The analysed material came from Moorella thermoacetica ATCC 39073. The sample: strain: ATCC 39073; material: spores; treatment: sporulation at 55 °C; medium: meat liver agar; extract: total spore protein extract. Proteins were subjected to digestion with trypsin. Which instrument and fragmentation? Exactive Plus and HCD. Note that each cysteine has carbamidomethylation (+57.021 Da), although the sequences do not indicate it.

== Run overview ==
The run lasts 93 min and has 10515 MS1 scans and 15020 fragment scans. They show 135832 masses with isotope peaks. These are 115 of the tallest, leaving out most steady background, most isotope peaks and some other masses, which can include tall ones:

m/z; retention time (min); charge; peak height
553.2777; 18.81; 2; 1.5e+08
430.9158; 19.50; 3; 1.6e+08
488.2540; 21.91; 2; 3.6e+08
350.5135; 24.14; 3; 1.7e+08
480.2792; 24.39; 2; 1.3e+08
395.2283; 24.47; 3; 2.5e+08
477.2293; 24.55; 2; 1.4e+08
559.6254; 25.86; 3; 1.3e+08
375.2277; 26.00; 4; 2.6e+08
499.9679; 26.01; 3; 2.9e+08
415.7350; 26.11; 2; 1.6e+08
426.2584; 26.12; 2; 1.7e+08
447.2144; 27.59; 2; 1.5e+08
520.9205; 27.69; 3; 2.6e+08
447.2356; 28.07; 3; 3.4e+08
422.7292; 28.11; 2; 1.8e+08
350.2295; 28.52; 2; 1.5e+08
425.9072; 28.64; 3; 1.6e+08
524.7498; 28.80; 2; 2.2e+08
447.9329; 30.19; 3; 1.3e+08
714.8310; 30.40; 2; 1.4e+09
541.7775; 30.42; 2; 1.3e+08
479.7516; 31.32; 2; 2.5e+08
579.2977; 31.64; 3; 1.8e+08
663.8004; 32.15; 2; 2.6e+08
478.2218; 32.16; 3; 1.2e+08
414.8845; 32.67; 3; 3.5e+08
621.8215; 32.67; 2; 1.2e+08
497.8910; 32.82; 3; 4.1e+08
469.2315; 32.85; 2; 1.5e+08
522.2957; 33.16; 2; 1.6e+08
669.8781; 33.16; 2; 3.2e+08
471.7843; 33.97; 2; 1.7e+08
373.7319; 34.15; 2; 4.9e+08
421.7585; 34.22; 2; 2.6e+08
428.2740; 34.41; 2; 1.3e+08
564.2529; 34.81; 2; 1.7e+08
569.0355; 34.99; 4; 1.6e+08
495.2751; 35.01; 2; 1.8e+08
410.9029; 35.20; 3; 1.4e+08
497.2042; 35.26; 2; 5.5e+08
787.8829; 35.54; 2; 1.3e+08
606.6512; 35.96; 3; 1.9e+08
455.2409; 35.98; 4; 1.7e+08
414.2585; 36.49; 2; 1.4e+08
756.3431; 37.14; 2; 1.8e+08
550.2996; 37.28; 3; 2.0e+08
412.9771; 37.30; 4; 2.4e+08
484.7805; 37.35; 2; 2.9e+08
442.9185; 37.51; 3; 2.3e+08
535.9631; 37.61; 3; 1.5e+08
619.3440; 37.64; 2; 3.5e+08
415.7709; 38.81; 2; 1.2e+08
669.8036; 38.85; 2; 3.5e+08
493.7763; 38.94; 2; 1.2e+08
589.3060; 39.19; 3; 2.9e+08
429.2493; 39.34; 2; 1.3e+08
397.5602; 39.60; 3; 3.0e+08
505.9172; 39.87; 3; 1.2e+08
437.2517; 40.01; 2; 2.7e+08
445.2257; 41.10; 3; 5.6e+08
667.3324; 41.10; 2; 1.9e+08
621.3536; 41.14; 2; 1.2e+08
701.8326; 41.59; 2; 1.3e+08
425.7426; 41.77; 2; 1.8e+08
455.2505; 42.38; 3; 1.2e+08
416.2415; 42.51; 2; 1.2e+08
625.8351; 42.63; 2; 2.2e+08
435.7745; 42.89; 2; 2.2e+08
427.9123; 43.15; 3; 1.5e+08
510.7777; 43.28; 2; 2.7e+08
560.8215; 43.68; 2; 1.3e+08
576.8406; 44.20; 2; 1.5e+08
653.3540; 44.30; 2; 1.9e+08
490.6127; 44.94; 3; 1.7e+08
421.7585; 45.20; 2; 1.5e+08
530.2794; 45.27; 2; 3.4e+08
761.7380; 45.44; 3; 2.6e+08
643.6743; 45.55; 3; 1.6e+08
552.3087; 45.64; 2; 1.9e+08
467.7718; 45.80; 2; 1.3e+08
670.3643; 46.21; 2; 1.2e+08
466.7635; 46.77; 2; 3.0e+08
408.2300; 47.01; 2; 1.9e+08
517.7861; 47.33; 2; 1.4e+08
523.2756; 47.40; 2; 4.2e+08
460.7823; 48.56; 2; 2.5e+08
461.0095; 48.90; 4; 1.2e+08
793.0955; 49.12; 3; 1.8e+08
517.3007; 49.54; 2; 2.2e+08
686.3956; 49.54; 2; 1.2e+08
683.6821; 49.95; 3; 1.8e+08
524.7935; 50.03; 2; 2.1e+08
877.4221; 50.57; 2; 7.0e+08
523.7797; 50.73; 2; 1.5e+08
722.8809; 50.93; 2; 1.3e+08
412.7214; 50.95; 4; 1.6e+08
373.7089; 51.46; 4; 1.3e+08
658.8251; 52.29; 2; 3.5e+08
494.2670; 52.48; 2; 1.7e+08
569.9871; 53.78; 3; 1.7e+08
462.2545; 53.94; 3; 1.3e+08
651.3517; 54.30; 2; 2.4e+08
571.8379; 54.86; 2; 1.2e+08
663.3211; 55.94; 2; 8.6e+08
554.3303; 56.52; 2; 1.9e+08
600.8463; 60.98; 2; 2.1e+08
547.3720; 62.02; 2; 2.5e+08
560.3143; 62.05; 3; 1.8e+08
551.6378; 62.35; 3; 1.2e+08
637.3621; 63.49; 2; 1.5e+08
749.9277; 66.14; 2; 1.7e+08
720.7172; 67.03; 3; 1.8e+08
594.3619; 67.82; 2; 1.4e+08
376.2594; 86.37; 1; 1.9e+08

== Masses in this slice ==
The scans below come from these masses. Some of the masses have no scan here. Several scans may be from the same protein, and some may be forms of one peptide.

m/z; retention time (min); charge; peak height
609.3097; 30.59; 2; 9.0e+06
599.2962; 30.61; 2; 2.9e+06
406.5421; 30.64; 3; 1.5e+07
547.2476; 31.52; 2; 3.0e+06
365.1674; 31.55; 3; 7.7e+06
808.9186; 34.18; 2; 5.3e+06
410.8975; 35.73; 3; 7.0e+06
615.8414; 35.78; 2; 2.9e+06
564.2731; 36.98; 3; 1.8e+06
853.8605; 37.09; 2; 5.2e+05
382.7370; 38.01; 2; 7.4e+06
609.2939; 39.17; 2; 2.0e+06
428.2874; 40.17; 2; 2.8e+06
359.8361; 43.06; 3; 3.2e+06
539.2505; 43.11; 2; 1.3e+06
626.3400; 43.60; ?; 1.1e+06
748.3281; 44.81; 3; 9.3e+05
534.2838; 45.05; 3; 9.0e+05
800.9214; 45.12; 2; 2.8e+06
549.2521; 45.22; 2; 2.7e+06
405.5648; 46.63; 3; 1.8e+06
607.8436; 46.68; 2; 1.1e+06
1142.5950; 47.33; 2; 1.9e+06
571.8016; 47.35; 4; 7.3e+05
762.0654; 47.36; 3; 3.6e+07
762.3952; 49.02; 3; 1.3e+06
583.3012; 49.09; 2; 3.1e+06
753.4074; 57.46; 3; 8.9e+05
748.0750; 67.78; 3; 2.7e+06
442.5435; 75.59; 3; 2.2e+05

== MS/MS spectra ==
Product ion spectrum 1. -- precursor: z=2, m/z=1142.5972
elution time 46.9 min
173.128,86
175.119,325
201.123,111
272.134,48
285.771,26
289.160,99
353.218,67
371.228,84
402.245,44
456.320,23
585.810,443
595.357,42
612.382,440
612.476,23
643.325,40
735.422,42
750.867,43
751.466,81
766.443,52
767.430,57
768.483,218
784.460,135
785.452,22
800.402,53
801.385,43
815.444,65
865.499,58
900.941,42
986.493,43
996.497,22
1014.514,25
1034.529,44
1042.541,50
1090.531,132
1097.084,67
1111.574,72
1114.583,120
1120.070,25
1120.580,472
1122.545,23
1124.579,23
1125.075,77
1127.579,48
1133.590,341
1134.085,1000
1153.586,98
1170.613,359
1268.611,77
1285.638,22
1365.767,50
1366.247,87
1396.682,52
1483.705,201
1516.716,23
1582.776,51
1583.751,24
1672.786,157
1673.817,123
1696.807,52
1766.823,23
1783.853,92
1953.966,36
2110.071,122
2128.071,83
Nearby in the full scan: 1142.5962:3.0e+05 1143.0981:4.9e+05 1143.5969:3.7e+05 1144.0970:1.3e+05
Call: TVLGLSNVSQNCENRPLINR 99%
Fragment assignments:
| m/z | ion |
|---|---|
| 173.13 | a(2) |
| 175.12 | y(1) |
| 201.12 | b(2) |
| 272.13 | y(2)-17 |
| 289.16 | y(2) |
| 353.22 | b(4)-18 |
| 371.23 | b(4) |
| 402.25 | y(3) |
| 595.36 | y(5)-17 |
| 612.38 | y(5) |
| 643.33 | y(10)^2 |
| 750.87 | y(12)^2 |
| 766.44 | b(8)-18 |
| 767.43 | b(8)-17 |
| 768.48 | y(6) |
| 784.46 | b(8) |
| 800.40 | y(13)^2 |
| 865.50 | y(7)-17 |
| 900.94 | y(15)^2 |
| 1042.54 | y(18)^2 |
| 1133.59 | precursor-18^2 |
| 1134.09 | precursor-17^2 |
| 1153.59 | y(9)-18 |
| 1268.61 | y(10)-17 |
| 1285.64 | y(10) |
| 1396.68 | y(11)-17 |
| 1483.71 | y(12)-17 |
| 1516.72 | b(14) |
| 1582.78 | y(13)-17 |
| 1672.79 | b(15) |
| 1696.81 | y(14)-17 |
| 1783.85 | y(15)-17 |
| 1953.97 | y(17)-17 |
| 2110.07 | b(19) |

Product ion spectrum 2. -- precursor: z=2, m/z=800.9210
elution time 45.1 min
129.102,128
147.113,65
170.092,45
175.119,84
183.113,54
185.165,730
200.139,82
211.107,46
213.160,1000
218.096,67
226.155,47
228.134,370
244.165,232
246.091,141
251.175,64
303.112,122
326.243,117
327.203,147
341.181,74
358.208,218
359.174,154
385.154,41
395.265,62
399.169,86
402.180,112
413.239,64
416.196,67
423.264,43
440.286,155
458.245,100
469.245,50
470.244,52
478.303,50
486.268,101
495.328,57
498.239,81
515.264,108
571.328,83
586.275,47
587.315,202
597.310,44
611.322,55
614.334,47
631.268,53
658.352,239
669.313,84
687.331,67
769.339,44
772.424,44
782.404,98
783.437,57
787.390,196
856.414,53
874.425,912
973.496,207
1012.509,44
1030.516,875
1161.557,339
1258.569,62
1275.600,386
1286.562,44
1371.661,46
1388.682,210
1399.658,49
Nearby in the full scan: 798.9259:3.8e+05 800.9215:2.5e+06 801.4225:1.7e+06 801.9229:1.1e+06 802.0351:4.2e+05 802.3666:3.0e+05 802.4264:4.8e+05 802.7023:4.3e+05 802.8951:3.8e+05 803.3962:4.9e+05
Call: IVINMGVSEATQNPK 99%
Fragment assignments:
| m/z | ion |
|---|---|
| 129.10 | y(1)-18 |
| 147.11 | y(1) |
| 185.17 | a(2) |
| 200.14 | internal-IN-28 |
| 213.16 | b(2) |
| 218.10 | internal-NM-28 |
| 226.16 | y(2)-18 |
| 228.13 | internal-IN |
| 244.17 | y(2) |
| 246.09 | internal-NM |
| 303.11 | internal-NMG |
| 326.24 | b(3) |
| 327.20 | internal-VIN |
| 341.18 | y(3)-17 |
| 358.21 | y(3) |
| 359.17 | internal-INM |
| 402.18 | internal-NMGV |
| 416.20 | internal-INMG |
| 423.26 | b(4)-17 |
| 440.29 | b(4) |
| 458.25 | internal-VINM |
| 469.25 | y(4)-17 |
| 486.27 | y(4) |
| 571.33 | b(5) |
| 587.32 | y(5) |
| 611.32 | b(6)-17 |
| 658.35 | y(6) |
| 787.39 | y(7) |
| 856.41 | y(8)-18 |
| 874.43 | y(8) |
| 973.50 | y(9) |
| 1012.51 | y(10)-18 |
| 1030.52 | y(10) |
| 1161.56 | y(11) |
| 1258.57 | y(12)-17 |
| 1275.60 | y(12) |
| 1371.66 | y(13)-17 |
| 1388.68 | y(13) |

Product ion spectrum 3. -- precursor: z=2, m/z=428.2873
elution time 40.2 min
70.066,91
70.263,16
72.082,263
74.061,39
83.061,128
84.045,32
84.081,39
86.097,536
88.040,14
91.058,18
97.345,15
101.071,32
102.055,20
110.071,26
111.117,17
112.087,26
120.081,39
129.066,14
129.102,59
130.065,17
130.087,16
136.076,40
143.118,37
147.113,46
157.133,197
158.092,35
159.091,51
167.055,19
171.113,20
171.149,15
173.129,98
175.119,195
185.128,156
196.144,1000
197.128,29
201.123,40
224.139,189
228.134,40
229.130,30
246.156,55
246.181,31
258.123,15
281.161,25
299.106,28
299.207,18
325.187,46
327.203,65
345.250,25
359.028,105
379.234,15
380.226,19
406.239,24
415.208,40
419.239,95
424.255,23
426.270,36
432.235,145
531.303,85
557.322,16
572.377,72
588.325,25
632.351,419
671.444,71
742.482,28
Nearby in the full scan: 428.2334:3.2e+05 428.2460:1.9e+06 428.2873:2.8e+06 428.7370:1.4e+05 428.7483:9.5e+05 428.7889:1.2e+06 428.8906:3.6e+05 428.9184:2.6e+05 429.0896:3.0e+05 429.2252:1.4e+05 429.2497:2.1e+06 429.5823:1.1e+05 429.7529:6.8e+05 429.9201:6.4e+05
Call: LAVGAVVVK 99%
Fragment assignments:
| m/z | ion |
|---|---|
| 72.08 | immonium V |
| 84.08 | immonium K-17 |
| 86.10 | immonium L/I |
| 129.10 | y(1)-18 |
| 130.09 | y(1)-17 |
| 147.11 | y(1) |
| 157.13 | a(2) |
| 185.13 | b(2) |
| 228.13 | internal-AVG |
| 246.18 | y(2) |
| 327.20 | internal-VGAV |
| 345.25 | y(3) |
| 572.38 | y(6) |
| 671.44 | y(7) |
| 742.48 | y(8) |

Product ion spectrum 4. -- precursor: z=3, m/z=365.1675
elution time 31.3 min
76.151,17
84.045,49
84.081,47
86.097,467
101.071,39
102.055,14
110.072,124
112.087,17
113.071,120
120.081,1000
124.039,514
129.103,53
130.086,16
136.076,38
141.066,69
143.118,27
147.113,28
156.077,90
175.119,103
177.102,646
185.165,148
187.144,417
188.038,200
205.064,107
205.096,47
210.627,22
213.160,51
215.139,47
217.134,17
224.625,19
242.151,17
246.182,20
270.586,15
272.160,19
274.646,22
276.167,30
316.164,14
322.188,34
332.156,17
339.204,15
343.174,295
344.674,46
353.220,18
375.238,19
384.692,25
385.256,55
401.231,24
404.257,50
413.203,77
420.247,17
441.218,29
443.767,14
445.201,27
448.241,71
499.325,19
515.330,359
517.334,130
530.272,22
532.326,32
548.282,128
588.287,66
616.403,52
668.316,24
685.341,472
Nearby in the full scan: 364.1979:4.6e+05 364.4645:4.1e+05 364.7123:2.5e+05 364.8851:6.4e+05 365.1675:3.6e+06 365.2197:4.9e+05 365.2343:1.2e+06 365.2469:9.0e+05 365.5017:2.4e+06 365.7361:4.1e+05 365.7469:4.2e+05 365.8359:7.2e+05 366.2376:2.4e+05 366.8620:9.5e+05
Call: GFGM[+15.9949]PFREH 99%
Fragment assignments:
| m/z | ion |
|---|---|
| 84.05 | immonium E-18 |
| 102.06 | immonium E |
| 110.07 | immonium H |
| 112.09 | immonium R-17 |
| 120.08 | immonium F |
| 156.08 | y(1) |
| 177.10 | a(2) |
| 205.06 | internal-GM[+15.9949] |
| 205.10 | b(2) |
| 343.17 | y(5)^2 |
| 401.23 | internal-PFR |
| 413.20 | y(7)-64^2 |
| 441.22 | y(3) |
| 445.20 | y(7)^2 |
| 530.27 | internal-PFRE |
| 588.29 | y(4) |
| 668.32 | y(5)-17 |
| 685.34 | y(5) |

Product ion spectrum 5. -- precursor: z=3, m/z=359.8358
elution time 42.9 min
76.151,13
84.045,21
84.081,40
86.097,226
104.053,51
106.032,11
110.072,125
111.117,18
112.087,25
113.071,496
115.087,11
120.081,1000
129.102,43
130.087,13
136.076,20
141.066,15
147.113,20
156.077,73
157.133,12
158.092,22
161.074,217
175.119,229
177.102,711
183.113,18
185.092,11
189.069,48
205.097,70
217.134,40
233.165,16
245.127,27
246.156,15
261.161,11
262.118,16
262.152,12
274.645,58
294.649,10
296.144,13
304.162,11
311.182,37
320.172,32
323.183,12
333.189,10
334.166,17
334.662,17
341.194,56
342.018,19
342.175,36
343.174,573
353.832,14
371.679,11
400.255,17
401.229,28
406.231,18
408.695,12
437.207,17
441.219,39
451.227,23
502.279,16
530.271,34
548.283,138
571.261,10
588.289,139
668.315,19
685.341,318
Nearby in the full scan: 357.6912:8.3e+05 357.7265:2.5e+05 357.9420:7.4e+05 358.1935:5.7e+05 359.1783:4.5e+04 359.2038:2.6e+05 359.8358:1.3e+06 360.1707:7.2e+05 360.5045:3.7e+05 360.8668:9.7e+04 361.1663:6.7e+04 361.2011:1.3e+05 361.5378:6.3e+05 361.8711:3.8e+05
Compared with scan 4, this peptide measures about 16.00 Da lighter. The peaks in common include that scan's b(2), y(1), y(3), y(4), y(5) and y(5)^2. Moved by the same mass, divided by the ion's charge: that scan's y(7)^2 to 437.21.
Call: GFGMPFREH 99%
Fragment assignments:
| m/z | ion |
|---|---|
| 84.05 | immonium E-18 |
| 104.05 | immonium M |
| 110.07 | immonium H |
| 112.09 | immonium R-17 |
| 120.08 | immonium F |
| 156.08 | y(1) |
| 161.07 | internal-GM-28 |
| 177.10 | a(2) |
| 189.07 | internal-GM |
| 205.10 | b(2) |
| 217.13 | internal-PF-28 |
| 245.13 | internal-PF |
| 262.12 | b(3) |
| 294.65 | y(4)^2 |
| 334.17 | y(5)-18^2 |
| 334.66 | y(5)-17^2 |
| 343.17 | y(5)^2 |
| 353.83 | precursor-18^3 |
| 401.23 | internal-PFR |
| 408.70 | y(6)^2 |
| 437.21 | y(7)^2 |
| 441.22 | y(3) |
| 530.27 | internal-PFRE |
| 571.26 | y(4)-17 |
| 588.29 | y(4) |
| 668.32 | y(5)-17 |
| 685.34 | y(5) |

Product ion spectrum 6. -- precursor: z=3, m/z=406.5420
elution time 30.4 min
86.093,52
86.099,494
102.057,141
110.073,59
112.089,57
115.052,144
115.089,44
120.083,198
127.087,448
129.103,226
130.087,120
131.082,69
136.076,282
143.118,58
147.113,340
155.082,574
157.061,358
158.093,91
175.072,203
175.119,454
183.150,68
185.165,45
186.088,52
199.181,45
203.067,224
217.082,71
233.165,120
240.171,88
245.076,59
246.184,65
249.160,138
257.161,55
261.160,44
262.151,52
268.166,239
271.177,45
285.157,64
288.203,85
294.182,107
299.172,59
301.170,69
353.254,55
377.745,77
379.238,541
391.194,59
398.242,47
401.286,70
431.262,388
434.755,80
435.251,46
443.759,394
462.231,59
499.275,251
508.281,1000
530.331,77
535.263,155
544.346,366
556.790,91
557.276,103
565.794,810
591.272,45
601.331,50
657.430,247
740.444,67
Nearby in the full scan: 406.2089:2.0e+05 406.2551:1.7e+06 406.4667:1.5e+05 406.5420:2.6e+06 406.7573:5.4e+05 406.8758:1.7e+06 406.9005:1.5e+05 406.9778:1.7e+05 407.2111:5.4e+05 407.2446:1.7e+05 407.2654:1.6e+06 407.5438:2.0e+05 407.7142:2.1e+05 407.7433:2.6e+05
Call: SDEEARELLR 99%
Fragment assignments:
| m/z | ion |
|---|---|
| 86.10 | immonium L/I |
| 158.09 | y(1)-17 |
| 175.07 | a(2) |
| 175.12 | y(1) |
| 203.07 | b(2) |
| 217.08 | internal-DE-28 |
| 245.08 | internal-DE |
| 271.18 | y(2)-17 |
| 288.20 | y(2) |
| 379.24 | y(6)^2 |
| 401.29 | y(3) |
| 434.76 | y(7)-18^2 |
| 435.25 | y(7)-17^2 |
| 443.76 | y(7)^2 |
| 499.28 | y(8)-18^2 |
| 508.28 | y(8)^2 |
| 530.33 | y(4) |
| 556.79 | y(9)-18^2 |
| 557.28 | y(9)-17^2 |
| 565.79 | y(9)^2 |
| 740.44 | y(6)-17 |

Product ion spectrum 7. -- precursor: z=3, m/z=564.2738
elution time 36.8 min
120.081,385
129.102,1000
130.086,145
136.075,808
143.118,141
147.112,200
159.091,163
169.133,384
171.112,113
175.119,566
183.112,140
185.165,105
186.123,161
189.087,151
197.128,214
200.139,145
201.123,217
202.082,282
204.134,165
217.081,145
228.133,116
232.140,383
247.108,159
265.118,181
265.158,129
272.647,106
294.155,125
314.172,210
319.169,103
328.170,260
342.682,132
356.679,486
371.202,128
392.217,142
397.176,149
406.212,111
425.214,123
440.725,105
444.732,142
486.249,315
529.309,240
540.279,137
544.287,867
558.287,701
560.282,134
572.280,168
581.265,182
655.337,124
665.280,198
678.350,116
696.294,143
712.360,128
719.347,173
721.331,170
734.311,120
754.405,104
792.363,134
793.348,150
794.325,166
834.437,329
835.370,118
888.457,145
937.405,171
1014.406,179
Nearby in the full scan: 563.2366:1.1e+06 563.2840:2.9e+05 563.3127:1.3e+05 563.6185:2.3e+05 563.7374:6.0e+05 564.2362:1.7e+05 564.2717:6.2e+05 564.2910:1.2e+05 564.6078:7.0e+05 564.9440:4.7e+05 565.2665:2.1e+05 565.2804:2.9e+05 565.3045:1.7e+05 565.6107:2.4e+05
Call: VRDFHGVSPN[+0.9840]SFDGR 80% / VRDFHGVSPNSFDGR via the M+1 peak 10%
Fragment assignments (best match):
| m/z | ion |
|---|---|
| 120.08 | b(2)-17^2 |
| 175.12 | y(1) |
| 232.14 | y(2) |
| 294.16 | internal-HGV |
| 319.17 | b(5)-18^2 |
| 328.17 | b(5)^2 |
| 356.68 | b(6)^2 |
| 371.20 | b(3) |
| 397.18 | y(7)^2 |
| 406.21 | b(7)^2 |
| 440.73 | b(8)-18^2 |
| 581.27 | y(5) |
| 655.34 | b(5) |
| 696.29 | y(6) |
| 712.36 | b(6) |
| 721.33 | b(13)-18^2 |
| 793.35 | y(7) |

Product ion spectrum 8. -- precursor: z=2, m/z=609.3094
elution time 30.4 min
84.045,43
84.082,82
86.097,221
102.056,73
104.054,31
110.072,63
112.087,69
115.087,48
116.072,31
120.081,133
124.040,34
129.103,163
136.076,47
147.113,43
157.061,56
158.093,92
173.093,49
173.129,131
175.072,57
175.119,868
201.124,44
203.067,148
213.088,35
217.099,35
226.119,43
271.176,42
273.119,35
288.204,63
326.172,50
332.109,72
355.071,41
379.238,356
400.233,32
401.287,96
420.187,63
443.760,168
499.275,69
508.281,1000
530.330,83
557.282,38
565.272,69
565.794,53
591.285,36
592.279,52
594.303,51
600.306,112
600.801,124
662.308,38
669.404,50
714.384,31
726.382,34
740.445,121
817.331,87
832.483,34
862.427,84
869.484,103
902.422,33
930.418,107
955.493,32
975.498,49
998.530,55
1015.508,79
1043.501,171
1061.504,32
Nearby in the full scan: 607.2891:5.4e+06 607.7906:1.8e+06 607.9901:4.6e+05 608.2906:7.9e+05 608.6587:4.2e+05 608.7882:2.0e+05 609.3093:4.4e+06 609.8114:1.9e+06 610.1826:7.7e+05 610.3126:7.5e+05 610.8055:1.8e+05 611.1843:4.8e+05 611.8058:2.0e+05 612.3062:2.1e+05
The same neutral mass as scan 6, in a different charge state and at about the same time. The peaks in common include that scan's y(1), y(2), y(3), y(4), y(6)^2, y(7)^2, y(8)^2 and y(9)^2.
Call: SDEEARELLR 99%
Fragment assignments:
| m/z | ion |
|---|---|
| 84.05 | immonium E-18 |
| 86.10 | immonium L/I |
| 102.06 | immonium E |
| 112.09 | immonium R-17 |
| 158.09 | y(1)-17 |
| 175.07 | a(2) |
| 175.12 | y(1) |
| 203.07 | b(2) |
| 271.18 | y(2)-17 |
| 288.20 | y(2) |
| 332.11 | b(3) |
| 379.24 | y(6)^2 |
| 401.29 | y(3) |
| 443.76 | y(7)^2 |
| 499.28 | y(8)-18^2 |
| 508.28 | y(8)^2 |
| 530.33 | y(4) |
| 557.28 | y(9)-17^2 |
| 565.79 | y(9)^2 |
| 600.31 | precursor-18^2 |
| 600.80 | precursor-17^2 |
| 669.40 | y(5)-17 |
| 740.45 | y(6)-17 |
| 817.33 | b(7) |
| 869.48 | y(7)-17 |
| 902.42 | a(8) |
| 930.42 | b(8) |
| 998.53 | y(8)-17 |
| 1015.51 | a(9) |
| 1043.50 | b(9) |

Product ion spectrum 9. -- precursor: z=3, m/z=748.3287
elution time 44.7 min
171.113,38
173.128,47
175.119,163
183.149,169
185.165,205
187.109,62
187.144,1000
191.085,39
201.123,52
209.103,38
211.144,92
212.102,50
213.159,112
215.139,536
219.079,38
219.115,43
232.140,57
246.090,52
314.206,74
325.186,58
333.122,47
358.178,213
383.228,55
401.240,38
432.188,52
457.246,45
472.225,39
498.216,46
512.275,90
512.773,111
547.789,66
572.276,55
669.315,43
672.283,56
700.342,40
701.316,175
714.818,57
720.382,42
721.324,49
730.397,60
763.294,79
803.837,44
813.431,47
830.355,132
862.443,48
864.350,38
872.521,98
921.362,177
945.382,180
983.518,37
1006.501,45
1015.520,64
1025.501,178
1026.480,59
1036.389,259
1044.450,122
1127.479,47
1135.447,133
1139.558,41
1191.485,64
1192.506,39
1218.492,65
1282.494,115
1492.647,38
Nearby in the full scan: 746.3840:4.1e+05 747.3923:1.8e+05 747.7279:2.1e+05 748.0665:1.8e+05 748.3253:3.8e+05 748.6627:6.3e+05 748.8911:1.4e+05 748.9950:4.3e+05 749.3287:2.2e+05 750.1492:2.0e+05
Call: none found

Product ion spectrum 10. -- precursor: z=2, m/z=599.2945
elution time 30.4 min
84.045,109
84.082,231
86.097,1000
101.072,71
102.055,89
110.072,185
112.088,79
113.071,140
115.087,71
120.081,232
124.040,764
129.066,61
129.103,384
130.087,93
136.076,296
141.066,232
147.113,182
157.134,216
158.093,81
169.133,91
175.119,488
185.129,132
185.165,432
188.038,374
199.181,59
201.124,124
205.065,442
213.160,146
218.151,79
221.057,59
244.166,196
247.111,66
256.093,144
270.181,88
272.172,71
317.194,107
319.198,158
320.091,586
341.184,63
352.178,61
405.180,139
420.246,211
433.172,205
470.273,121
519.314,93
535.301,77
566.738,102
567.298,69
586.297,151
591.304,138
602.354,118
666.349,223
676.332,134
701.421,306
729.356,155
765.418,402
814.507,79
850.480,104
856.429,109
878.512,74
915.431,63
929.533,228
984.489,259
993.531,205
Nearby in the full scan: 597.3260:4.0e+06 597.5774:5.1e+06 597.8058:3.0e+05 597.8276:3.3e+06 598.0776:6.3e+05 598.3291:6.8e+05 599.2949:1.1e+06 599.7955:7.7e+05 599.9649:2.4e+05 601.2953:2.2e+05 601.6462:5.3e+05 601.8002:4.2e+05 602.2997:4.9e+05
Call: GM[+15.9949]DIVM[+15.9949]VTTAK 99%
Fragment assignments:
| m/z | ion |
|---|---|
| 84.08 | immonium K-17 |
| 86.10 | immonium L/I |
| 129.10 | y(1)-18 |
| 130.09 | y(1)-17 |
| 141.07 | b(2)-64 |
| 147.11 | y(1) |
| 201.12 | y(2)-17 |
| 205.07 | b(2) |
| 218.15 | y(2) |
| 256.09 | b(3)-64 |
| 319.20 | y(3) |
| 320.09 | b(3) |
| 405.18 | a(4) |
| 420.25 | y(4) |
| 433.17 | b(4) |
| 519.31 | y(5) |
| 567.30 | precursor-64^2 |
| 602.35 | y(6)-64 |
| 666.35 | y(6) |
| 701.42 | y(7)-64 |
| 765.42 | y(7) |
| 814.51 | y(8)-64 |
| 929.53 | y(9)-64 |
| 993.53 | y(9) |

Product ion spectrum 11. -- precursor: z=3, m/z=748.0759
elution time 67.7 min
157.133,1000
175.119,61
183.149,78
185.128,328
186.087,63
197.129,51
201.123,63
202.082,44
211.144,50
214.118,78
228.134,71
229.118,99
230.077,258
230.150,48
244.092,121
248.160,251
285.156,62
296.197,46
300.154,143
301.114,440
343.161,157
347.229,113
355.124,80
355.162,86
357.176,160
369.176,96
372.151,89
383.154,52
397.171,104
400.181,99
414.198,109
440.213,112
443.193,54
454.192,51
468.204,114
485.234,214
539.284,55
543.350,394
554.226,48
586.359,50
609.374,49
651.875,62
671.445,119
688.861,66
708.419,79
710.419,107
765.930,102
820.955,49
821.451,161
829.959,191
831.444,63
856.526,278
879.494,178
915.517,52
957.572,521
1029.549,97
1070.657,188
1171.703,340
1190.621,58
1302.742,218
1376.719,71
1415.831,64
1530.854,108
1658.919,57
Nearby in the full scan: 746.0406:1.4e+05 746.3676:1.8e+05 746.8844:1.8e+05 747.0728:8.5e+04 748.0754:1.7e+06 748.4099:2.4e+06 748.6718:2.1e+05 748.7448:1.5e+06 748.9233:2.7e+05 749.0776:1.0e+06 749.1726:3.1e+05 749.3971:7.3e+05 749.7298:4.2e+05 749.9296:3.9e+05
Call: AIDNAVQDLMTITGQKPVVTK 99%
Fragment assignments:
| m/z | ion |
|---|---|
| 157.13 | a(2) |
| 185.13 | b(2) |
| 186.09 | internal-NA |
| 197.13 | internal-PV |
| 201.12 | internal-VT |
| 202.08 | internal-DN-28 |
| 228.13 | internal-VQ |
| 229.12 | internal-ID |
| 230.08 | internal-DN |
| 230.15 | y(2)-18 |
| 244.09 | internal-QD |
| 248.16 | y(2) |
| 285.16 | internal-NAV |
| 296.20 | internal-PVV |
| 300.15 | b(3) |
| 301.11 | internal-DNA |
| 343.16 | internal-IDN |
| 347.23 | y(3) |
| 357.18 | internal-QDL |
| 397.17 | b(4)-17 |
| 400.18 | internal-DNAV |
| 414.20 | b(4) |
| 468.20 | b(5)-17 |
| 485.23 | b(5) |
| 543.35 | y(5) |
| 586.36 | y(11)^2 |
| 651.88 | y(12)^2 |
| 671.45 | y(6) |
| 708.42 | y(13)^2 |
| 765.93 | y(14)^2 |
| 820.96 | y(15)-18^2 |
| 821.45 | y(15)-17^2 |
| 829.96 | y(15)^2 |
| 856.53 | y(8) |
| 879.49 | y(16)^2 |
| 957.57 | y(9) |
| 1029.55 | y(19)^2 |
| 1070.66 | y(10) |
| 1171.70 | y(11) |
| 1302.74 | y(12) |
| 1415.83 | y(13) |
| 1530.85 | y(14) |
| 1658.92 | y(15) |

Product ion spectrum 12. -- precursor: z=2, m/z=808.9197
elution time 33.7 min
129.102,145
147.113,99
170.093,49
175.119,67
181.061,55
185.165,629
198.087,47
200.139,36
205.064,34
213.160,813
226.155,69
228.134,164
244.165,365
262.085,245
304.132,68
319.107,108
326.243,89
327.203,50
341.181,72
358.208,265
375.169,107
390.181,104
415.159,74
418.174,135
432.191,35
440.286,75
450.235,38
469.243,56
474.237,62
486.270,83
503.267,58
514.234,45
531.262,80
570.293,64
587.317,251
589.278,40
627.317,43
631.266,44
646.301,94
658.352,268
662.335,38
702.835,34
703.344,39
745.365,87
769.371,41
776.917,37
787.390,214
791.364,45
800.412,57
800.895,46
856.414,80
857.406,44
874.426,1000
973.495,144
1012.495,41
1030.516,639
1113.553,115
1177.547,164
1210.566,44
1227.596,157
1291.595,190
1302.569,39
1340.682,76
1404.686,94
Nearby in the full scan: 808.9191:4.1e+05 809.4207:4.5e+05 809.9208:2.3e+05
Compared with scan 2, this peptide measures about 16.00 Da heavier. Recurring here: scan 2's y(1), y(2), y(3), y(4), y(6), y(7), y(8) and y(9). Shifted by that mass: scan 2's b(5) to 587.32, y(11) to 1177.55, y(12) to 1291.60, y(13) to 1404.69.
Call: IVINM[+15.9949]GVSEATQNPK 99%
Fragment assignments:
| m/z | ion |
|---|---|
| 129.10 | y(1)-18 |
| 147.11 | y(1) |
| 185.17 | a(2) |
| 200.14 | internal-IN-28 |
| 205.06 | internal-M[+15.9949]G |
| 213.16 | b(2) |
| 226.16 | y(2)-18 |
| 228.13 | internal-IN |
| 244.17 | y(2) |
| 262.09 | internal-NM[+15.9949] |
| 304.13 | internal-M[+15.9949]GV |
| 319.11 | internal-NM[+15.9949]G |
| 326.24 | b(3) |
| 327.20 | internal-VIN |
| 341.18 | y(3)-17 |
| 358.21 | y(3) |
| 375.17 | internal-INM[+15.9949] |
| 418.17 | internal-NM[+15.9949]GV |
| 432.19 | internal-INM[+15.9949]G |
| 440.29 | b(4) |
| 469.24 | y(4)-17 |
| 474.24 | internal-VINM[+15.9949] |
| 486.27 | y(4) |
| 570.29 | b(5)-17 |
| 587.32 | b(5) |
| 589.28 | y(11)^2 |
| 627.32 | b(6)-17 |
| 646.30 | y(12)^2 |
| 658.35 | y(6) |
| 702.84 | y(13)^2 |
| 776.92 | precursor-64^2 |
| 787.39 | y(7) |
| 800.41 | precursor-17^2 |
| 856.41 | y(8)-18 |
| 857.41 | y(8)-17 |
| 874.43 | y(8) |
| 973.50 | y(9) |
| 1030.52 | b(10) |
| 1113.55 | b(11)-18 |
| 1177.55 | y(11) |
| 1227.60 | y(12)-64 |
| 1291.60 | y(12) |
| 1340.68 | y(13)-64 |
| 1404.69 | y(13) |

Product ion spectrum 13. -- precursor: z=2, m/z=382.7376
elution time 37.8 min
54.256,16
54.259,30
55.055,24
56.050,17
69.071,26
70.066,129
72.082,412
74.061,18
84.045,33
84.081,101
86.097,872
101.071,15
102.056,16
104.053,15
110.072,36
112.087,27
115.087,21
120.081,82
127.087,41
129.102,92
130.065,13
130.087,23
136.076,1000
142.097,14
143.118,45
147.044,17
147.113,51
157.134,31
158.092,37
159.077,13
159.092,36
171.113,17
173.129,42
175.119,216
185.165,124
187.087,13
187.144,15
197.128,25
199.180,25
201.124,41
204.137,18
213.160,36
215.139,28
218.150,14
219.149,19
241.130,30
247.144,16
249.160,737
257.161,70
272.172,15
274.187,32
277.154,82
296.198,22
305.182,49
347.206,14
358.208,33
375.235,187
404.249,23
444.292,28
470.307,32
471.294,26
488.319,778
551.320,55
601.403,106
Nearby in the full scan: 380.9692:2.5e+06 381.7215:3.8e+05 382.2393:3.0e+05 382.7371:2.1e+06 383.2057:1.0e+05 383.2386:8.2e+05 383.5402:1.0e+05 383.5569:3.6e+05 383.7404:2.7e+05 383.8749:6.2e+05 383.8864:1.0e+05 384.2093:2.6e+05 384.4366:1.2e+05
Call: no confident match

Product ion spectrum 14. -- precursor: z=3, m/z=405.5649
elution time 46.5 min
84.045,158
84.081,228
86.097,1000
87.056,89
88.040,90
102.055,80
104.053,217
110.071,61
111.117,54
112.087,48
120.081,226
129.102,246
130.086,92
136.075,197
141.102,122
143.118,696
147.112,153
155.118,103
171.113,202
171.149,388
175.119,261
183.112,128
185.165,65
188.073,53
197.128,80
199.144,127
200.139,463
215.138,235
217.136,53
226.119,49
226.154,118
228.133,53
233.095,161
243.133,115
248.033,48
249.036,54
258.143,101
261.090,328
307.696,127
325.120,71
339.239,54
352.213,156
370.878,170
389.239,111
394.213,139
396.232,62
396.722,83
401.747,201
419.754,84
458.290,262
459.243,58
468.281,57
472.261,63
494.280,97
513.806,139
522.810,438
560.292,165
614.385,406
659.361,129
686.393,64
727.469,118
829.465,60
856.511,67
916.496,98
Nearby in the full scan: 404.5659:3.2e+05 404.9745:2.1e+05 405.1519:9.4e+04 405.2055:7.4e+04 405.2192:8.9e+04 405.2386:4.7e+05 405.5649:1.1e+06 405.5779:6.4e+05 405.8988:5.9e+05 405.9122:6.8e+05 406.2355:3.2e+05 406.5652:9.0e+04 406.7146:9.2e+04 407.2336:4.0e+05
Call: NIMEIPKLEK 99%
Fragment assignments:
| m/z | ion |
|---|---|
| 84.05 | immonium E-18 |
| 84.08 | immonium K-17 |
| 86.10 | immonium L/I |
| 87.06 | a(1) |
| 102.06 | immonium E |
| 104.05 | immonium M |
| 129.10 | y(1)-18 |
| 130.09 | y(1)-17 |
| 147.11 | y(1) |
| 200.14 | a(2) |
| 228.13 | b(2) |
| 258.14 | y(2)-18 |
| 307.70 | y(5)^2 |
| 339.24 | internal-IPK |
| 389.24 | y(3) |
| 419.75 | y(7)-18^2 |
| 468.28 | internal-EIPK |
| 494.28 | y(8)^2 |
| 614.39 | y(5) |
| 727.47 | y(6) |
| 856.51 | y(7) |

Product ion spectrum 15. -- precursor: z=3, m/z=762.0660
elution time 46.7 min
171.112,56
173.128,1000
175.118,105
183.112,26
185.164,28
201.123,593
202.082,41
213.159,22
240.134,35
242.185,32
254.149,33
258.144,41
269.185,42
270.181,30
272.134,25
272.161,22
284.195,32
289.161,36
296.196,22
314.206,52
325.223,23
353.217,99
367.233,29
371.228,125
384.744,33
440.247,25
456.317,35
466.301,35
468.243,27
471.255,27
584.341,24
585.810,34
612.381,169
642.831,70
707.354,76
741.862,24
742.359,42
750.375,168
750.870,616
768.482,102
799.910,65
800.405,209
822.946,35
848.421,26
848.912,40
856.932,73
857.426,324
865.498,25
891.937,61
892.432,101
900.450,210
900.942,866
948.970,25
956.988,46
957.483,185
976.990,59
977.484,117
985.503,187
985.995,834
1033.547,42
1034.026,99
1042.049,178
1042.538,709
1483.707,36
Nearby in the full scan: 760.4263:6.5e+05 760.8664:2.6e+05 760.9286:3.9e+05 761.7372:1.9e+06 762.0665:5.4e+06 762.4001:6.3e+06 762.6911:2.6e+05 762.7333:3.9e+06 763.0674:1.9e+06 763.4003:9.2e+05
Same neutral mass as scan 1, at another charge and at about the same time. Shared peaks include that scan's y(1), y(2), y(5), y(6), y(12)^2, y(13)^2, y(15)^2 and y(18)^2.
Call: TVLGLSNVSQNCENRPLINR 99%
Fragment assignments:
| m/z | ion |
|---|---|
| 171.11 | internal-LG |
| 173.13 | a(2) |
| 175.12 | y(1) |
| 183.11 | b(2)-18 |
| 185.16 | internal-VL-28 |
| 201.12 | b(2) |
| 202.08 | internal-SN |
| 213.16 | internal-VL |
| 240.13 | internal-GLS-18 |
| 258.14 | internal-GLS |
| 270.18 | internal-VLG |
| 272.13 | y(2)-17 |
| 284.20 | internal-LGL |
| 289.16 | y(2) |
| 296.20 | b(3)-18 |
| 314.21 | b(3) |
| 353.22 | b(4)-18 |
| 371.23 | b(4) |
| 384.74 | y(6)^2 |
| 466.30 | b(5)-18 |
| 612.38 | y(5) |
| 707.35 | y(11)^2 |
| 741.86 | y(12)-18^2 |
| 742.36 | y(12)-17^2 |
| 750.87 | y(12)^2 |
| 768.48 | y(6) |
| 800.41 | y(13)^2 |
| 848.42 | y(14)-18^2 |
| 848.91 | y(14)-17^2 |
| 857.43 | y(14)^2 |
| 865.50 | y(7)-17 |
| 891.94 | y(15)-18^2 |
| 892.43 | y(15)-17^2 |
| 900.94 | y(15)^2 |
| 948.97 | y(16)-17^2 |
| 957.48 | y(16)^2 |
| 976.99 | y(17)-18^2 |
| 977.48 | y(17)-17^2 |
| 986.00 | y(17)^2 |
| 1034.03 | y(18)-17^2 |
| 1042.54 | y(18)^2 |
| 1483.71 | y(12)-17 |

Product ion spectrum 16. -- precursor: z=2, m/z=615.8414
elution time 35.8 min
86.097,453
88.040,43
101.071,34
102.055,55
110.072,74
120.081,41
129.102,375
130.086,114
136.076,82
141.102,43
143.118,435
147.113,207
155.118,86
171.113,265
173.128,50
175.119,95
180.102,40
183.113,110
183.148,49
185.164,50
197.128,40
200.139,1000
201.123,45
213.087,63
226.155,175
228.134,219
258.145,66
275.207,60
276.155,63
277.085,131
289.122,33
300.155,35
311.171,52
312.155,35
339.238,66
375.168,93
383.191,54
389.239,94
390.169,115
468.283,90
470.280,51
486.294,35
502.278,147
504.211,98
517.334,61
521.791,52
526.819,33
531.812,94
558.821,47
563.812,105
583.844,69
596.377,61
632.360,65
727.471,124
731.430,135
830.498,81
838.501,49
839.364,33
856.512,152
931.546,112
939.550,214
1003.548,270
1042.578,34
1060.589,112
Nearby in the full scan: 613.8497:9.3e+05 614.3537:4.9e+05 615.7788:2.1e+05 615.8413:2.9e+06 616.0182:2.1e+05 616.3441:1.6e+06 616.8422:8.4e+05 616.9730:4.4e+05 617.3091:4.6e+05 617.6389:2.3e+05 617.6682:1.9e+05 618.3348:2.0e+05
Relative to scan 14, the neutral mass is about 16.00 Da heavier. The peaks in common include scan 14's b(2), y(1), y(3), y(6) and y(7). Moved by the same mass, divided by the ion's charge: that scan's y(8)^2 to 502.28.
Call: NIM[+15.9949]EIPKLEK 99%
Fragment assignments:
| m/z | ion |
|---|---|
| 86.10 | immonium L/I |
| 102.06 | immonium E |
| 129.10 | y(1)-18 |
| 130.09 | y(1)-17 |
| 147.11 | y(1) |
| 200.14 | a(2) |
| 226.16 | internal-PK |
| 228.13 | b(2) |
| 258.15 | y(2)-18 |
| 276.16 | y(2) |
| 277.09 | internal-M[+15.9949]E |
| 311.17 | b(3)-64 |
| 339.24 | internal-IPK |
| 375.17 | b(3) |
| 389.24 | y(3) |
| 390.17 | internal-IM[+15.9949]E |
| 468.28 | internal-EIPK |
| 470.28 | y(8)-64^2 |
| 502.28 | y(8)^2 |
| 504.21 | b(4) |
| 517.33 | y(4) |
| 526.82 | y(9)-64^2 |
| 558.82 | y(9)^2 |
| 583.84 | precursor-64^2 |
| 596.38 | y(5)-18 |
| 727.47 | y(6) |
| 838.50 | y(7)-18 |
| 856.51 | y(7) |
| 939.55 | y(8)-64 |
| 1003.55 | y(8) |

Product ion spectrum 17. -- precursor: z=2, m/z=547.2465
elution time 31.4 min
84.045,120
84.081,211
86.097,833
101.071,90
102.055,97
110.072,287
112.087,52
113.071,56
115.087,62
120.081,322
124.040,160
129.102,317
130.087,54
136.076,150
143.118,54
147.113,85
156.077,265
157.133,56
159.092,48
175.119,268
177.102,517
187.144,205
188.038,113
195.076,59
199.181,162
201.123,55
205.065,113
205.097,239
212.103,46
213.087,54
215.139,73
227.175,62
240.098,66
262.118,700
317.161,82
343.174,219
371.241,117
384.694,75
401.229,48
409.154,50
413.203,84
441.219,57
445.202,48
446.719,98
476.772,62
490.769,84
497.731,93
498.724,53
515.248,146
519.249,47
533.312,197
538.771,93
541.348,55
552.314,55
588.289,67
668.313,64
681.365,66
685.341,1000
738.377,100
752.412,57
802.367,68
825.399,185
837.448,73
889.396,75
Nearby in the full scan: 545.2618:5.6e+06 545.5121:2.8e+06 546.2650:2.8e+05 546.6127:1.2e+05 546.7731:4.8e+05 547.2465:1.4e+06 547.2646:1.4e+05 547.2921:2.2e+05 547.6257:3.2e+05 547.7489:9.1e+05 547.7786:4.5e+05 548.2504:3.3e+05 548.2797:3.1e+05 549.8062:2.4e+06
Same neutral mass as scan 4, at another charge and at about the same time. Recurring here: that scan's b(2), y(1), y(3), y(4), y(5), y(5)^2 and y(7)^2.
Call: GFGM[+15.9949]PFREH 99%
Fragment assignments:
| m/z | ion |
|---|---|
| 84.05 | immonium E-18 |
| 102.06 | immonium E |
| 110.07 | immonium H |
| 112.09 | immonium R-17 |
| 120.08 | immonium F |
| 156.08 | y(1) |
| 177.10 | a(2) |
| 205.07 | internal-GM[+15.9949] |
| 205.10 | b(2) |
| 262.12 | b(3) |
| 343.17 | y(5)^2 |
| 401.23 | internal-PFR |
| 409.15 | b(4) |
| 413.20 | y(7)-64^2 |
| 441.22 | y(3) |
| 445.20 | y(7)^2 |
| 515.25 | precursor-64^2 |
| 588.29 | y(4) |
| 668.31 | y(5)-17 |
| 685.34 | y(5) |
| 825.40 | y(7)-64 |
| 889.40 | y(7) |

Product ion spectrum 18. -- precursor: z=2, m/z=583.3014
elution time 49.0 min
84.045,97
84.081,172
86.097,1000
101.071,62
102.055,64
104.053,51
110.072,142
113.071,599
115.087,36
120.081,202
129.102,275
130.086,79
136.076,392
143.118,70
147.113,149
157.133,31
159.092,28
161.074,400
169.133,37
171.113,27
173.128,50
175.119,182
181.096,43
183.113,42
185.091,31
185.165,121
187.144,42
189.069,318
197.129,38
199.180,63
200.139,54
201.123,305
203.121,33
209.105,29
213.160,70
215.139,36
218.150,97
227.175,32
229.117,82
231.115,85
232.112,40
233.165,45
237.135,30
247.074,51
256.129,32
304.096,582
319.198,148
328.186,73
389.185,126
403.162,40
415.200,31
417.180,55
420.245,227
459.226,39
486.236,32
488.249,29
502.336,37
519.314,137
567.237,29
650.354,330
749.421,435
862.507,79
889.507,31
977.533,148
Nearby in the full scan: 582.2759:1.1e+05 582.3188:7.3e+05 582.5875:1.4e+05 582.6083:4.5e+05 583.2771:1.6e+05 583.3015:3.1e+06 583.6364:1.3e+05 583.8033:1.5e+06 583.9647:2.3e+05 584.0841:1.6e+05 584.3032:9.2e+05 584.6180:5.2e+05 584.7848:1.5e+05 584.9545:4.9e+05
Against scan 10, the neutral mass is about 31.99 Da lighter. The peaks in common include that scan's y(1), y(2), y(3), y(4) and y(5).
Call: GMDIVMVTTAK 99%
Fragment assignments:
| m/z | ion |
|---|---|
| 84.08 | immonium K-17 |
| 86.10 | immonium L/I |
| 104.05 | immonium M |
| 129.10 | y(1)-18 |
| 130.09 | y(1)-17 |
| 147.11 | y(1) |
| 161.07 | a(2) |
| 185.17 | internal-IV-28 |
| 189.07 | b(2) |
| 200.14 | y(2)-18 |
| 201.12 | y(2)-17 |
| 203.12 | internal-VM-28 |
| 213.16 | internal-IV |
| 218.15 | y(2) |
| 229.12 | internal-DI |
| 231.12 | internal-VM |
| 247.07 | internal-MD |
| 304.10 | b(3) |
| 319.20 | y(3) |
| 328.19 | internal-DIV |
| 389.19 | a(4) |
| 417.18 | b(4) |
| 420.25 | y(4) |
| 459.23 | internal-MDIV |
| 519.31 | y(5) |
| 650.35 | y(6) |
| 749.42 | y(7) |
| 862.51 | y(8) |
| 977.53 | y(9) |

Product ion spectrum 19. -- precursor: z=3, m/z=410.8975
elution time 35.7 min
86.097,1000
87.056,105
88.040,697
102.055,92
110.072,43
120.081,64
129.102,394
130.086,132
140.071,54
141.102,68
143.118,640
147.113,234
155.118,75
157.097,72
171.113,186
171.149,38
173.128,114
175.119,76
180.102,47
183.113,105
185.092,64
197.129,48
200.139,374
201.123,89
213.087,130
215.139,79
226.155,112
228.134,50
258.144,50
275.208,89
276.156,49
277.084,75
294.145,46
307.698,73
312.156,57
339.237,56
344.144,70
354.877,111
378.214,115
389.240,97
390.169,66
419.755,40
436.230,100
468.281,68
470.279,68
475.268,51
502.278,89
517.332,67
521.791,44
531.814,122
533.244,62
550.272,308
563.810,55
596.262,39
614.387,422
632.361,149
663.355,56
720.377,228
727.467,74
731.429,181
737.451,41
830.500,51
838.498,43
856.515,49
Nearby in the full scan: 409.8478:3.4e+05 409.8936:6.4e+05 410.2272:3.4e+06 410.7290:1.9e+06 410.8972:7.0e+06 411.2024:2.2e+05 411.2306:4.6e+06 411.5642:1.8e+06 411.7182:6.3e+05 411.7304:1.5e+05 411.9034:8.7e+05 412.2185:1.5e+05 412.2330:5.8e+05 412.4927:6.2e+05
Same neutral mass as scan 16, in a different charge state and at about the same time. The peaks in common include scan 16's b(2), y(1), y(2), y(3), y(4), y(6), y(7) and y(8)^2.
Call: NIM[+15.9949]EIPKLEK 99%
Fragment assignments:
| m/z | ion |
|---|---|
| 86.10 | immonium L/I |
| 87.06 | a(1) |
| 102.06 | immonium E |
| 129.10 | y(1)-18 |
| 130.09 | y(1)-17 |
| 147.11 | y(1) |
| 200.14 | a(2) |
| 228.13 | b(2) |
| 258.14 | y(2)-18 |
| 276.16 | y(2) |
| 307.70 | y(5)^2 |
| 339.24 | internal-IPK |
| 389.24 | y(3) |
| 390.17 | internal-IM[+15.9949]E |
| 419.76 | y(7)-18^2 |
| 468.28 | internal-EIPK |
| 470.28 | y(8)-64^2 |
| 502.28 | y(8)^2 |
| 517.33 | y(4) |
| 614.39 | y(5) |
| 727.47 | y(6) |
| 838.50 | y(7)-18 |
| 856.52 | y(7) |
Likely co-fragmented peptide: VGINGFGR (2+), giving b(2) 157.10, y(1) 175.12, y(4) 436.23, y(5) 550.27, y(6) 663.36, y(7) 720.38

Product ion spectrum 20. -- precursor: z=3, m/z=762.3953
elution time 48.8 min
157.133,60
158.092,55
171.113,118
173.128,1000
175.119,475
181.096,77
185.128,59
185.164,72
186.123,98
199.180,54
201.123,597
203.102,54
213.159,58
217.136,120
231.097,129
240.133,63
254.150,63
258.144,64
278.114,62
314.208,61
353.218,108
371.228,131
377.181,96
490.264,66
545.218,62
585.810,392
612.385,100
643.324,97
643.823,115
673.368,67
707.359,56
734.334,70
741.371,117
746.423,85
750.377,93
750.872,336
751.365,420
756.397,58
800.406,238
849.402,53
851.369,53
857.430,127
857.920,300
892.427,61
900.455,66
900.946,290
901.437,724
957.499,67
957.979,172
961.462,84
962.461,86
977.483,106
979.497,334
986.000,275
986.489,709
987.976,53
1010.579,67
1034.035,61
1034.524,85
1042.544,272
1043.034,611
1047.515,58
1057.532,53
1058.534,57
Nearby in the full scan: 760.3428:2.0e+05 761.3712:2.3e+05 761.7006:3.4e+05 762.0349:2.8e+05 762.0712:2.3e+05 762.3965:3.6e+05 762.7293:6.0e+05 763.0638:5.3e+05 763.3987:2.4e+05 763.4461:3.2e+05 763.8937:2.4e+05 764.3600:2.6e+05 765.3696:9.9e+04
Against scan 1, this peptide measures about 0.98 Da heavier. Shared peaks include that scan's b(2), b(4), y(1), y(5), y(10)^2, y(12)^2 and y(13)^2. Shifted by that mass, divided by the ion's charge: that scan's y(15)^2 to 901.44, y(18)^2 to 1043.03.
Call: TVLGLSN[+0.9840]VSQNCENRPLINR 95%
Fragment assignments:
| m/z | ion |
|---|---|
| 158.09 | y(1)-17 |
| 171.11 | internal-LG |
| 173.13 | a(2) |
| 175.12 | y(1) |
| 185.16 | internal-VL-28 |
| 201.12 | b(2) |
| 213.16 | internal-VL |
| 240.13 | internal-GLS-18 |
| 258.14 | internal-GLS |
| 314.21 | b(3) |
| 353.22 | b(4)-18 |
| 371.23 | b(4) |
| 612.39 | y(5) |
| 643.32 | y(10)^2 |
| 643.82 | y(10)^2 iso1 |
| 707.36 | y(11)^2 |
| 750.87 | y(12)^2 |
| 756.40 | precursor-18^3 |
| 800.41 | y(13)^2 |
| 849.40 | y(14)-17^2 |
| 857.92 | y(14)^2 |
| 892.43 | y(15)-18^2 |
| 901.44 | y(15)^2 |
| 957.98 | y(16)^2 |
| 977.48 | y(17)-18^2 |
| 986.49 | y(17)^2 |
| 1034.04 | y(18)-18^2 |
| 1034.52 | y(18)-17^2 |
| 1043.03 | y(18)^2 |
| 1047.52 | b(19)-17^2 |

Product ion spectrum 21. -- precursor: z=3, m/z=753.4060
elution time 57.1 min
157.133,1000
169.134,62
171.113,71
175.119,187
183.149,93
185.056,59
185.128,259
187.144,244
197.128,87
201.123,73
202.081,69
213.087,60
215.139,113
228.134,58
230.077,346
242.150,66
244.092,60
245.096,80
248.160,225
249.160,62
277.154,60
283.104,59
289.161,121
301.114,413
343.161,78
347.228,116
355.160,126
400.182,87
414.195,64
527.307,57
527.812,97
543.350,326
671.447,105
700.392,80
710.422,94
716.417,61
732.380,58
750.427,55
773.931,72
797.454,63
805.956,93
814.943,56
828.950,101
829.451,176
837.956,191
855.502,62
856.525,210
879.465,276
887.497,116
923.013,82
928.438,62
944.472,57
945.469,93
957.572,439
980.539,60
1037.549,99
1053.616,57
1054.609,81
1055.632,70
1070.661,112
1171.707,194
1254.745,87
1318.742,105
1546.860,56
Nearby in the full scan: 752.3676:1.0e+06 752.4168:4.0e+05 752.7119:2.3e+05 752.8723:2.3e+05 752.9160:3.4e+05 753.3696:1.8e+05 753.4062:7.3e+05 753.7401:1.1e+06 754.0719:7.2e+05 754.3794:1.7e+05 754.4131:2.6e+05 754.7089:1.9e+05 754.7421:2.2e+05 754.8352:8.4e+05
Against scan 11, the neutral mass is about 15.99 Da heavier. Recurring here: scan 11's y(2), y(3), y(5), y(6), y(8), y(9), y(10) and y(11). Shifted by that mass, divided by the ion's charge: that scan's y(12) to 1318.74, y(13)^2 to 716.42, y(14) to 1546.86, y(14)^2 to 773.93, y(15)^2 to 837.96.
Call: AIDNAVQDLM[+15.9949]TITGQKPVVTK 99%
Fragment assignments:
| m/z | ion |
|---|---|
| 157.13 | a(2) |
| 169.13 | internal-PV-28 |
| 171.11 | internal-AV |
| 185.13 | b(2) |
| 197.13 | internal-PV |
| 201.12 | internal-VT |
| 202.08 | internal-DN-28 |
| 215.14 | y(4)-17^2 |
| 228.13 | internal-VQ |
| 230.08 | internal-DN |
| 244.09 | internal-QD |
| 248.16 | y(2) |
| 301.11 | internal-DNA |
| 343.16 | internal-IDN |
| 347.23 | y(3) |
| 400.18 | internal-DNAV |
| 414.20 | b(4) |
| 543.35 | y(5) |
| 671.45 | y(6) |
| 716.42 | y(13)^2 |
| 773.93 | y(14)^2 |
| 805.96 | y(15)-64^2 |
| 828.95 | y(15)-18^2 |
| 829.45 | y(15)-17^2 |
| 837.96 | y(15)^2 |
| 856.53 | y(8) |
| 887.50 | y(16)^2 |
| 923.01 | y(17)^2 |
| 957.57 | y(9) |
| 1037.55 | y(19)^2 |
| 1070.66 | y(10) |
| 1171.71 | y(11) |
| 1254.75 | y(12)-64 |
| 1318.74 | y(12) |
| 1546.86 | y(14) |

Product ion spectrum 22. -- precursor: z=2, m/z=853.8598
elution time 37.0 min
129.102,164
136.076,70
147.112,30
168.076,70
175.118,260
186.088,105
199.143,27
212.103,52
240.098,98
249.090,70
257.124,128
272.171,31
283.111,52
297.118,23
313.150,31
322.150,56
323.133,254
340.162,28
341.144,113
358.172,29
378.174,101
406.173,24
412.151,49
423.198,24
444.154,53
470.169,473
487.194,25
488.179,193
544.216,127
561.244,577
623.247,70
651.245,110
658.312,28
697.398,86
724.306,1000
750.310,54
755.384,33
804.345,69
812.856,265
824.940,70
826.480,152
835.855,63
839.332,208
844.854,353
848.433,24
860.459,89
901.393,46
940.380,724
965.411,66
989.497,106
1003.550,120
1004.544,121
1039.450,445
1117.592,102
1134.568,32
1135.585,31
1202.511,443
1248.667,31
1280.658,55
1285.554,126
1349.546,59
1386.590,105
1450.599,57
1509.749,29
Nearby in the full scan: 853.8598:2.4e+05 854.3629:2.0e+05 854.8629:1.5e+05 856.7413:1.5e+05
Call: QGATM[+15.9949]YVTDYPCER 99%
Fragment assignments:
| m/z | ion |
|---|---|
| 136.08 | immonium Y |
| 168.08 | b(2)-18 |
| 175.12 | y(1) |
| 186.09 | b(2) |
| 240.10 | b(3)-17 |
| 249.09 | internal-TM[+15.9949] |
| 257.12 | b(3) |
| 340.16 | b(4)-18 |
| 341.14 | b(4)-17 |
| 358.17 | b(4) |
| 412.15 | internal-TM[+15.9949]Y |
| 487.19 | b(5)-18 |
| 488.18 | b(5)-17 |
| 544.22 | y(4)-17 |
| 561.24 | y(4) |
| 651.25 | b(6)-17 |
| 724.31 | y(5) |
| 750.31 | b(7)-17 |
| 839.33 | y(6) |
| 844.85 | precursor-18^2 |
| 940.38 | y(7) |
| 1039.45 | y(8) |
| 1202.51 | y(9) |
| 1285.55 | y(10)-64 |
| 1349.55 | y(10) |
| 1386.59 | y(11)-64 |
| 1450.60 | y(11) |

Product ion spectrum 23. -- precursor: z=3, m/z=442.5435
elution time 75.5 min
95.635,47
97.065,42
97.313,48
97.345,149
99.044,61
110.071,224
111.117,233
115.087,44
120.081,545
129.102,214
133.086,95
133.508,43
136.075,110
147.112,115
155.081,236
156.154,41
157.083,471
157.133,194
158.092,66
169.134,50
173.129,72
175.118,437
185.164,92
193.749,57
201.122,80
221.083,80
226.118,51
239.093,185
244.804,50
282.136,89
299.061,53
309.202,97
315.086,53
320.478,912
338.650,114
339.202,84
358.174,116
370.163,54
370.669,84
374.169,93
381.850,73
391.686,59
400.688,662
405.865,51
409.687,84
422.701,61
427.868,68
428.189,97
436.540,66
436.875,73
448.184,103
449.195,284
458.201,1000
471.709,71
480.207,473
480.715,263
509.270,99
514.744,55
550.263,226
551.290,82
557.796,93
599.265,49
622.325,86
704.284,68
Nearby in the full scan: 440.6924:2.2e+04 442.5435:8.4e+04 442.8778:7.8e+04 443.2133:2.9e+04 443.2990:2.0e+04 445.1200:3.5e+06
Call: none found

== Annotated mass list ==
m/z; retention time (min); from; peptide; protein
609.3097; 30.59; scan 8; SDEEARELLR; rplE
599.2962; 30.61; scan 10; GM[+15.9949]DIVM[+15.9949]VTTAK; rplE
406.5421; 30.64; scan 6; SDEEARELLR; rplE
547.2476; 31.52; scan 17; GFGM[+15.9949]PFREH; rplE
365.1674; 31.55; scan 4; GFGM[+15.9949]PFREH; rplE
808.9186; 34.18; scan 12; IVINM[+15.9949]GVSEATQNPK; rplE
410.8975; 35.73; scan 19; NIM[+15.9949]EIPKLEK; rplE
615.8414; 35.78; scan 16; NIM[+15.9949]EIPKLEK; rplE
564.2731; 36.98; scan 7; VRDFHGVSPN[+0.9840]SFDGR (uncertain); rplE
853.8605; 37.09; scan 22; QGATM[+15.9949]YVTDYPCER; CMP/dCMP deaminase, zinc-binding protein (Q2RFW8)
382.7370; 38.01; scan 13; unknown; -
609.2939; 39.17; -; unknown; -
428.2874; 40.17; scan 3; LAVGAVVVK; CMP/dCMP deaminase, zinc-binding protein (Q2RFW8)
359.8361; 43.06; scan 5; GFGMPFREH; rplE
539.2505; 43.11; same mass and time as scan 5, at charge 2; GFGMPFREH; rplE
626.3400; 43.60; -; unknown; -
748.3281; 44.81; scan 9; unknown; -
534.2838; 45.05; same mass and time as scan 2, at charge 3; IVINMGVSEATQNPK; rplE
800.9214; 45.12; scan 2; IVINMGVSEATQNPK; rplE
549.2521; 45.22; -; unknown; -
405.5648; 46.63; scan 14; NIMEIPKLEK; rplE
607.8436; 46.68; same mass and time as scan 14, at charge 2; NIMEIPKLEK; rplE
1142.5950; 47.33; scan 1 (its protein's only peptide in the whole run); TVLGLSNVSQNCENRPLINR; 5-methyltetrahydrofolate:corrinoid/iron-sulfur protein co-methyltransferase (A0A1J5NQ58) (rests on one peptide)
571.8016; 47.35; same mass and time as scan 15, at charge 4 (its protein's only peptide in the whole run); TVLGLSNVSQNCENRPLINR; 5-methyltetrahydrofolate:corrinoid/iron-sulfur protein co-methyltransferase (A0A1J5NQ58) (rests on one peptide)
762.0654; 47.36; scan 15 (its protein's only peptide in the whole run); TVLGLSNVSQNCENRPLINR; 5-methyltetrahydrofolate:corrinoid/iron-sulfur protein co-methyltransferase (A0A1J5NQ58) (rests on one peptide)
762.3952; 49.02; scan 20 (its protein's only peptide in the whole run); TVLGLSN[+0.9840]VSQNCENRPLINR; 5-methyltetrahydrofolate:corrinoid/iron-sulfur protein co-methyltransferase (A0A1J5NQ58) (rests on one peptide)
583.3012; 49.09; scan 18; GMDIVMVTTAK; rplE
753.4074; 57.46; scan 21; AIDNAVQDLM[+15.9949]TITGQKPVVTK; rplE
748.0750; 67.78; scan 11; AIDNAVQDLMTITGQKPVVTK; rplE
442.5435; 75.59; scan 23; unknown; -

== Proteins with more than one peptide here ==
- Scans 2, 4, 5, 6, 7, 8, 10, 11, 12, 14, 16, 17, 18, 19 and 21: 7 peptides of Large ribosomal subunit protein uL5 (rplE, Q2RFQ9). These scans cover residues 24-69, 111-125 and 151-180 of its 180 residues.
- Scans 3 and 22: 2 peptides of CMP/dCMP deaminase, zinc-binding protein (Moth_2389, Q2RFW8). These scans cover residues 25-33 and 84-97 of its 135 residues.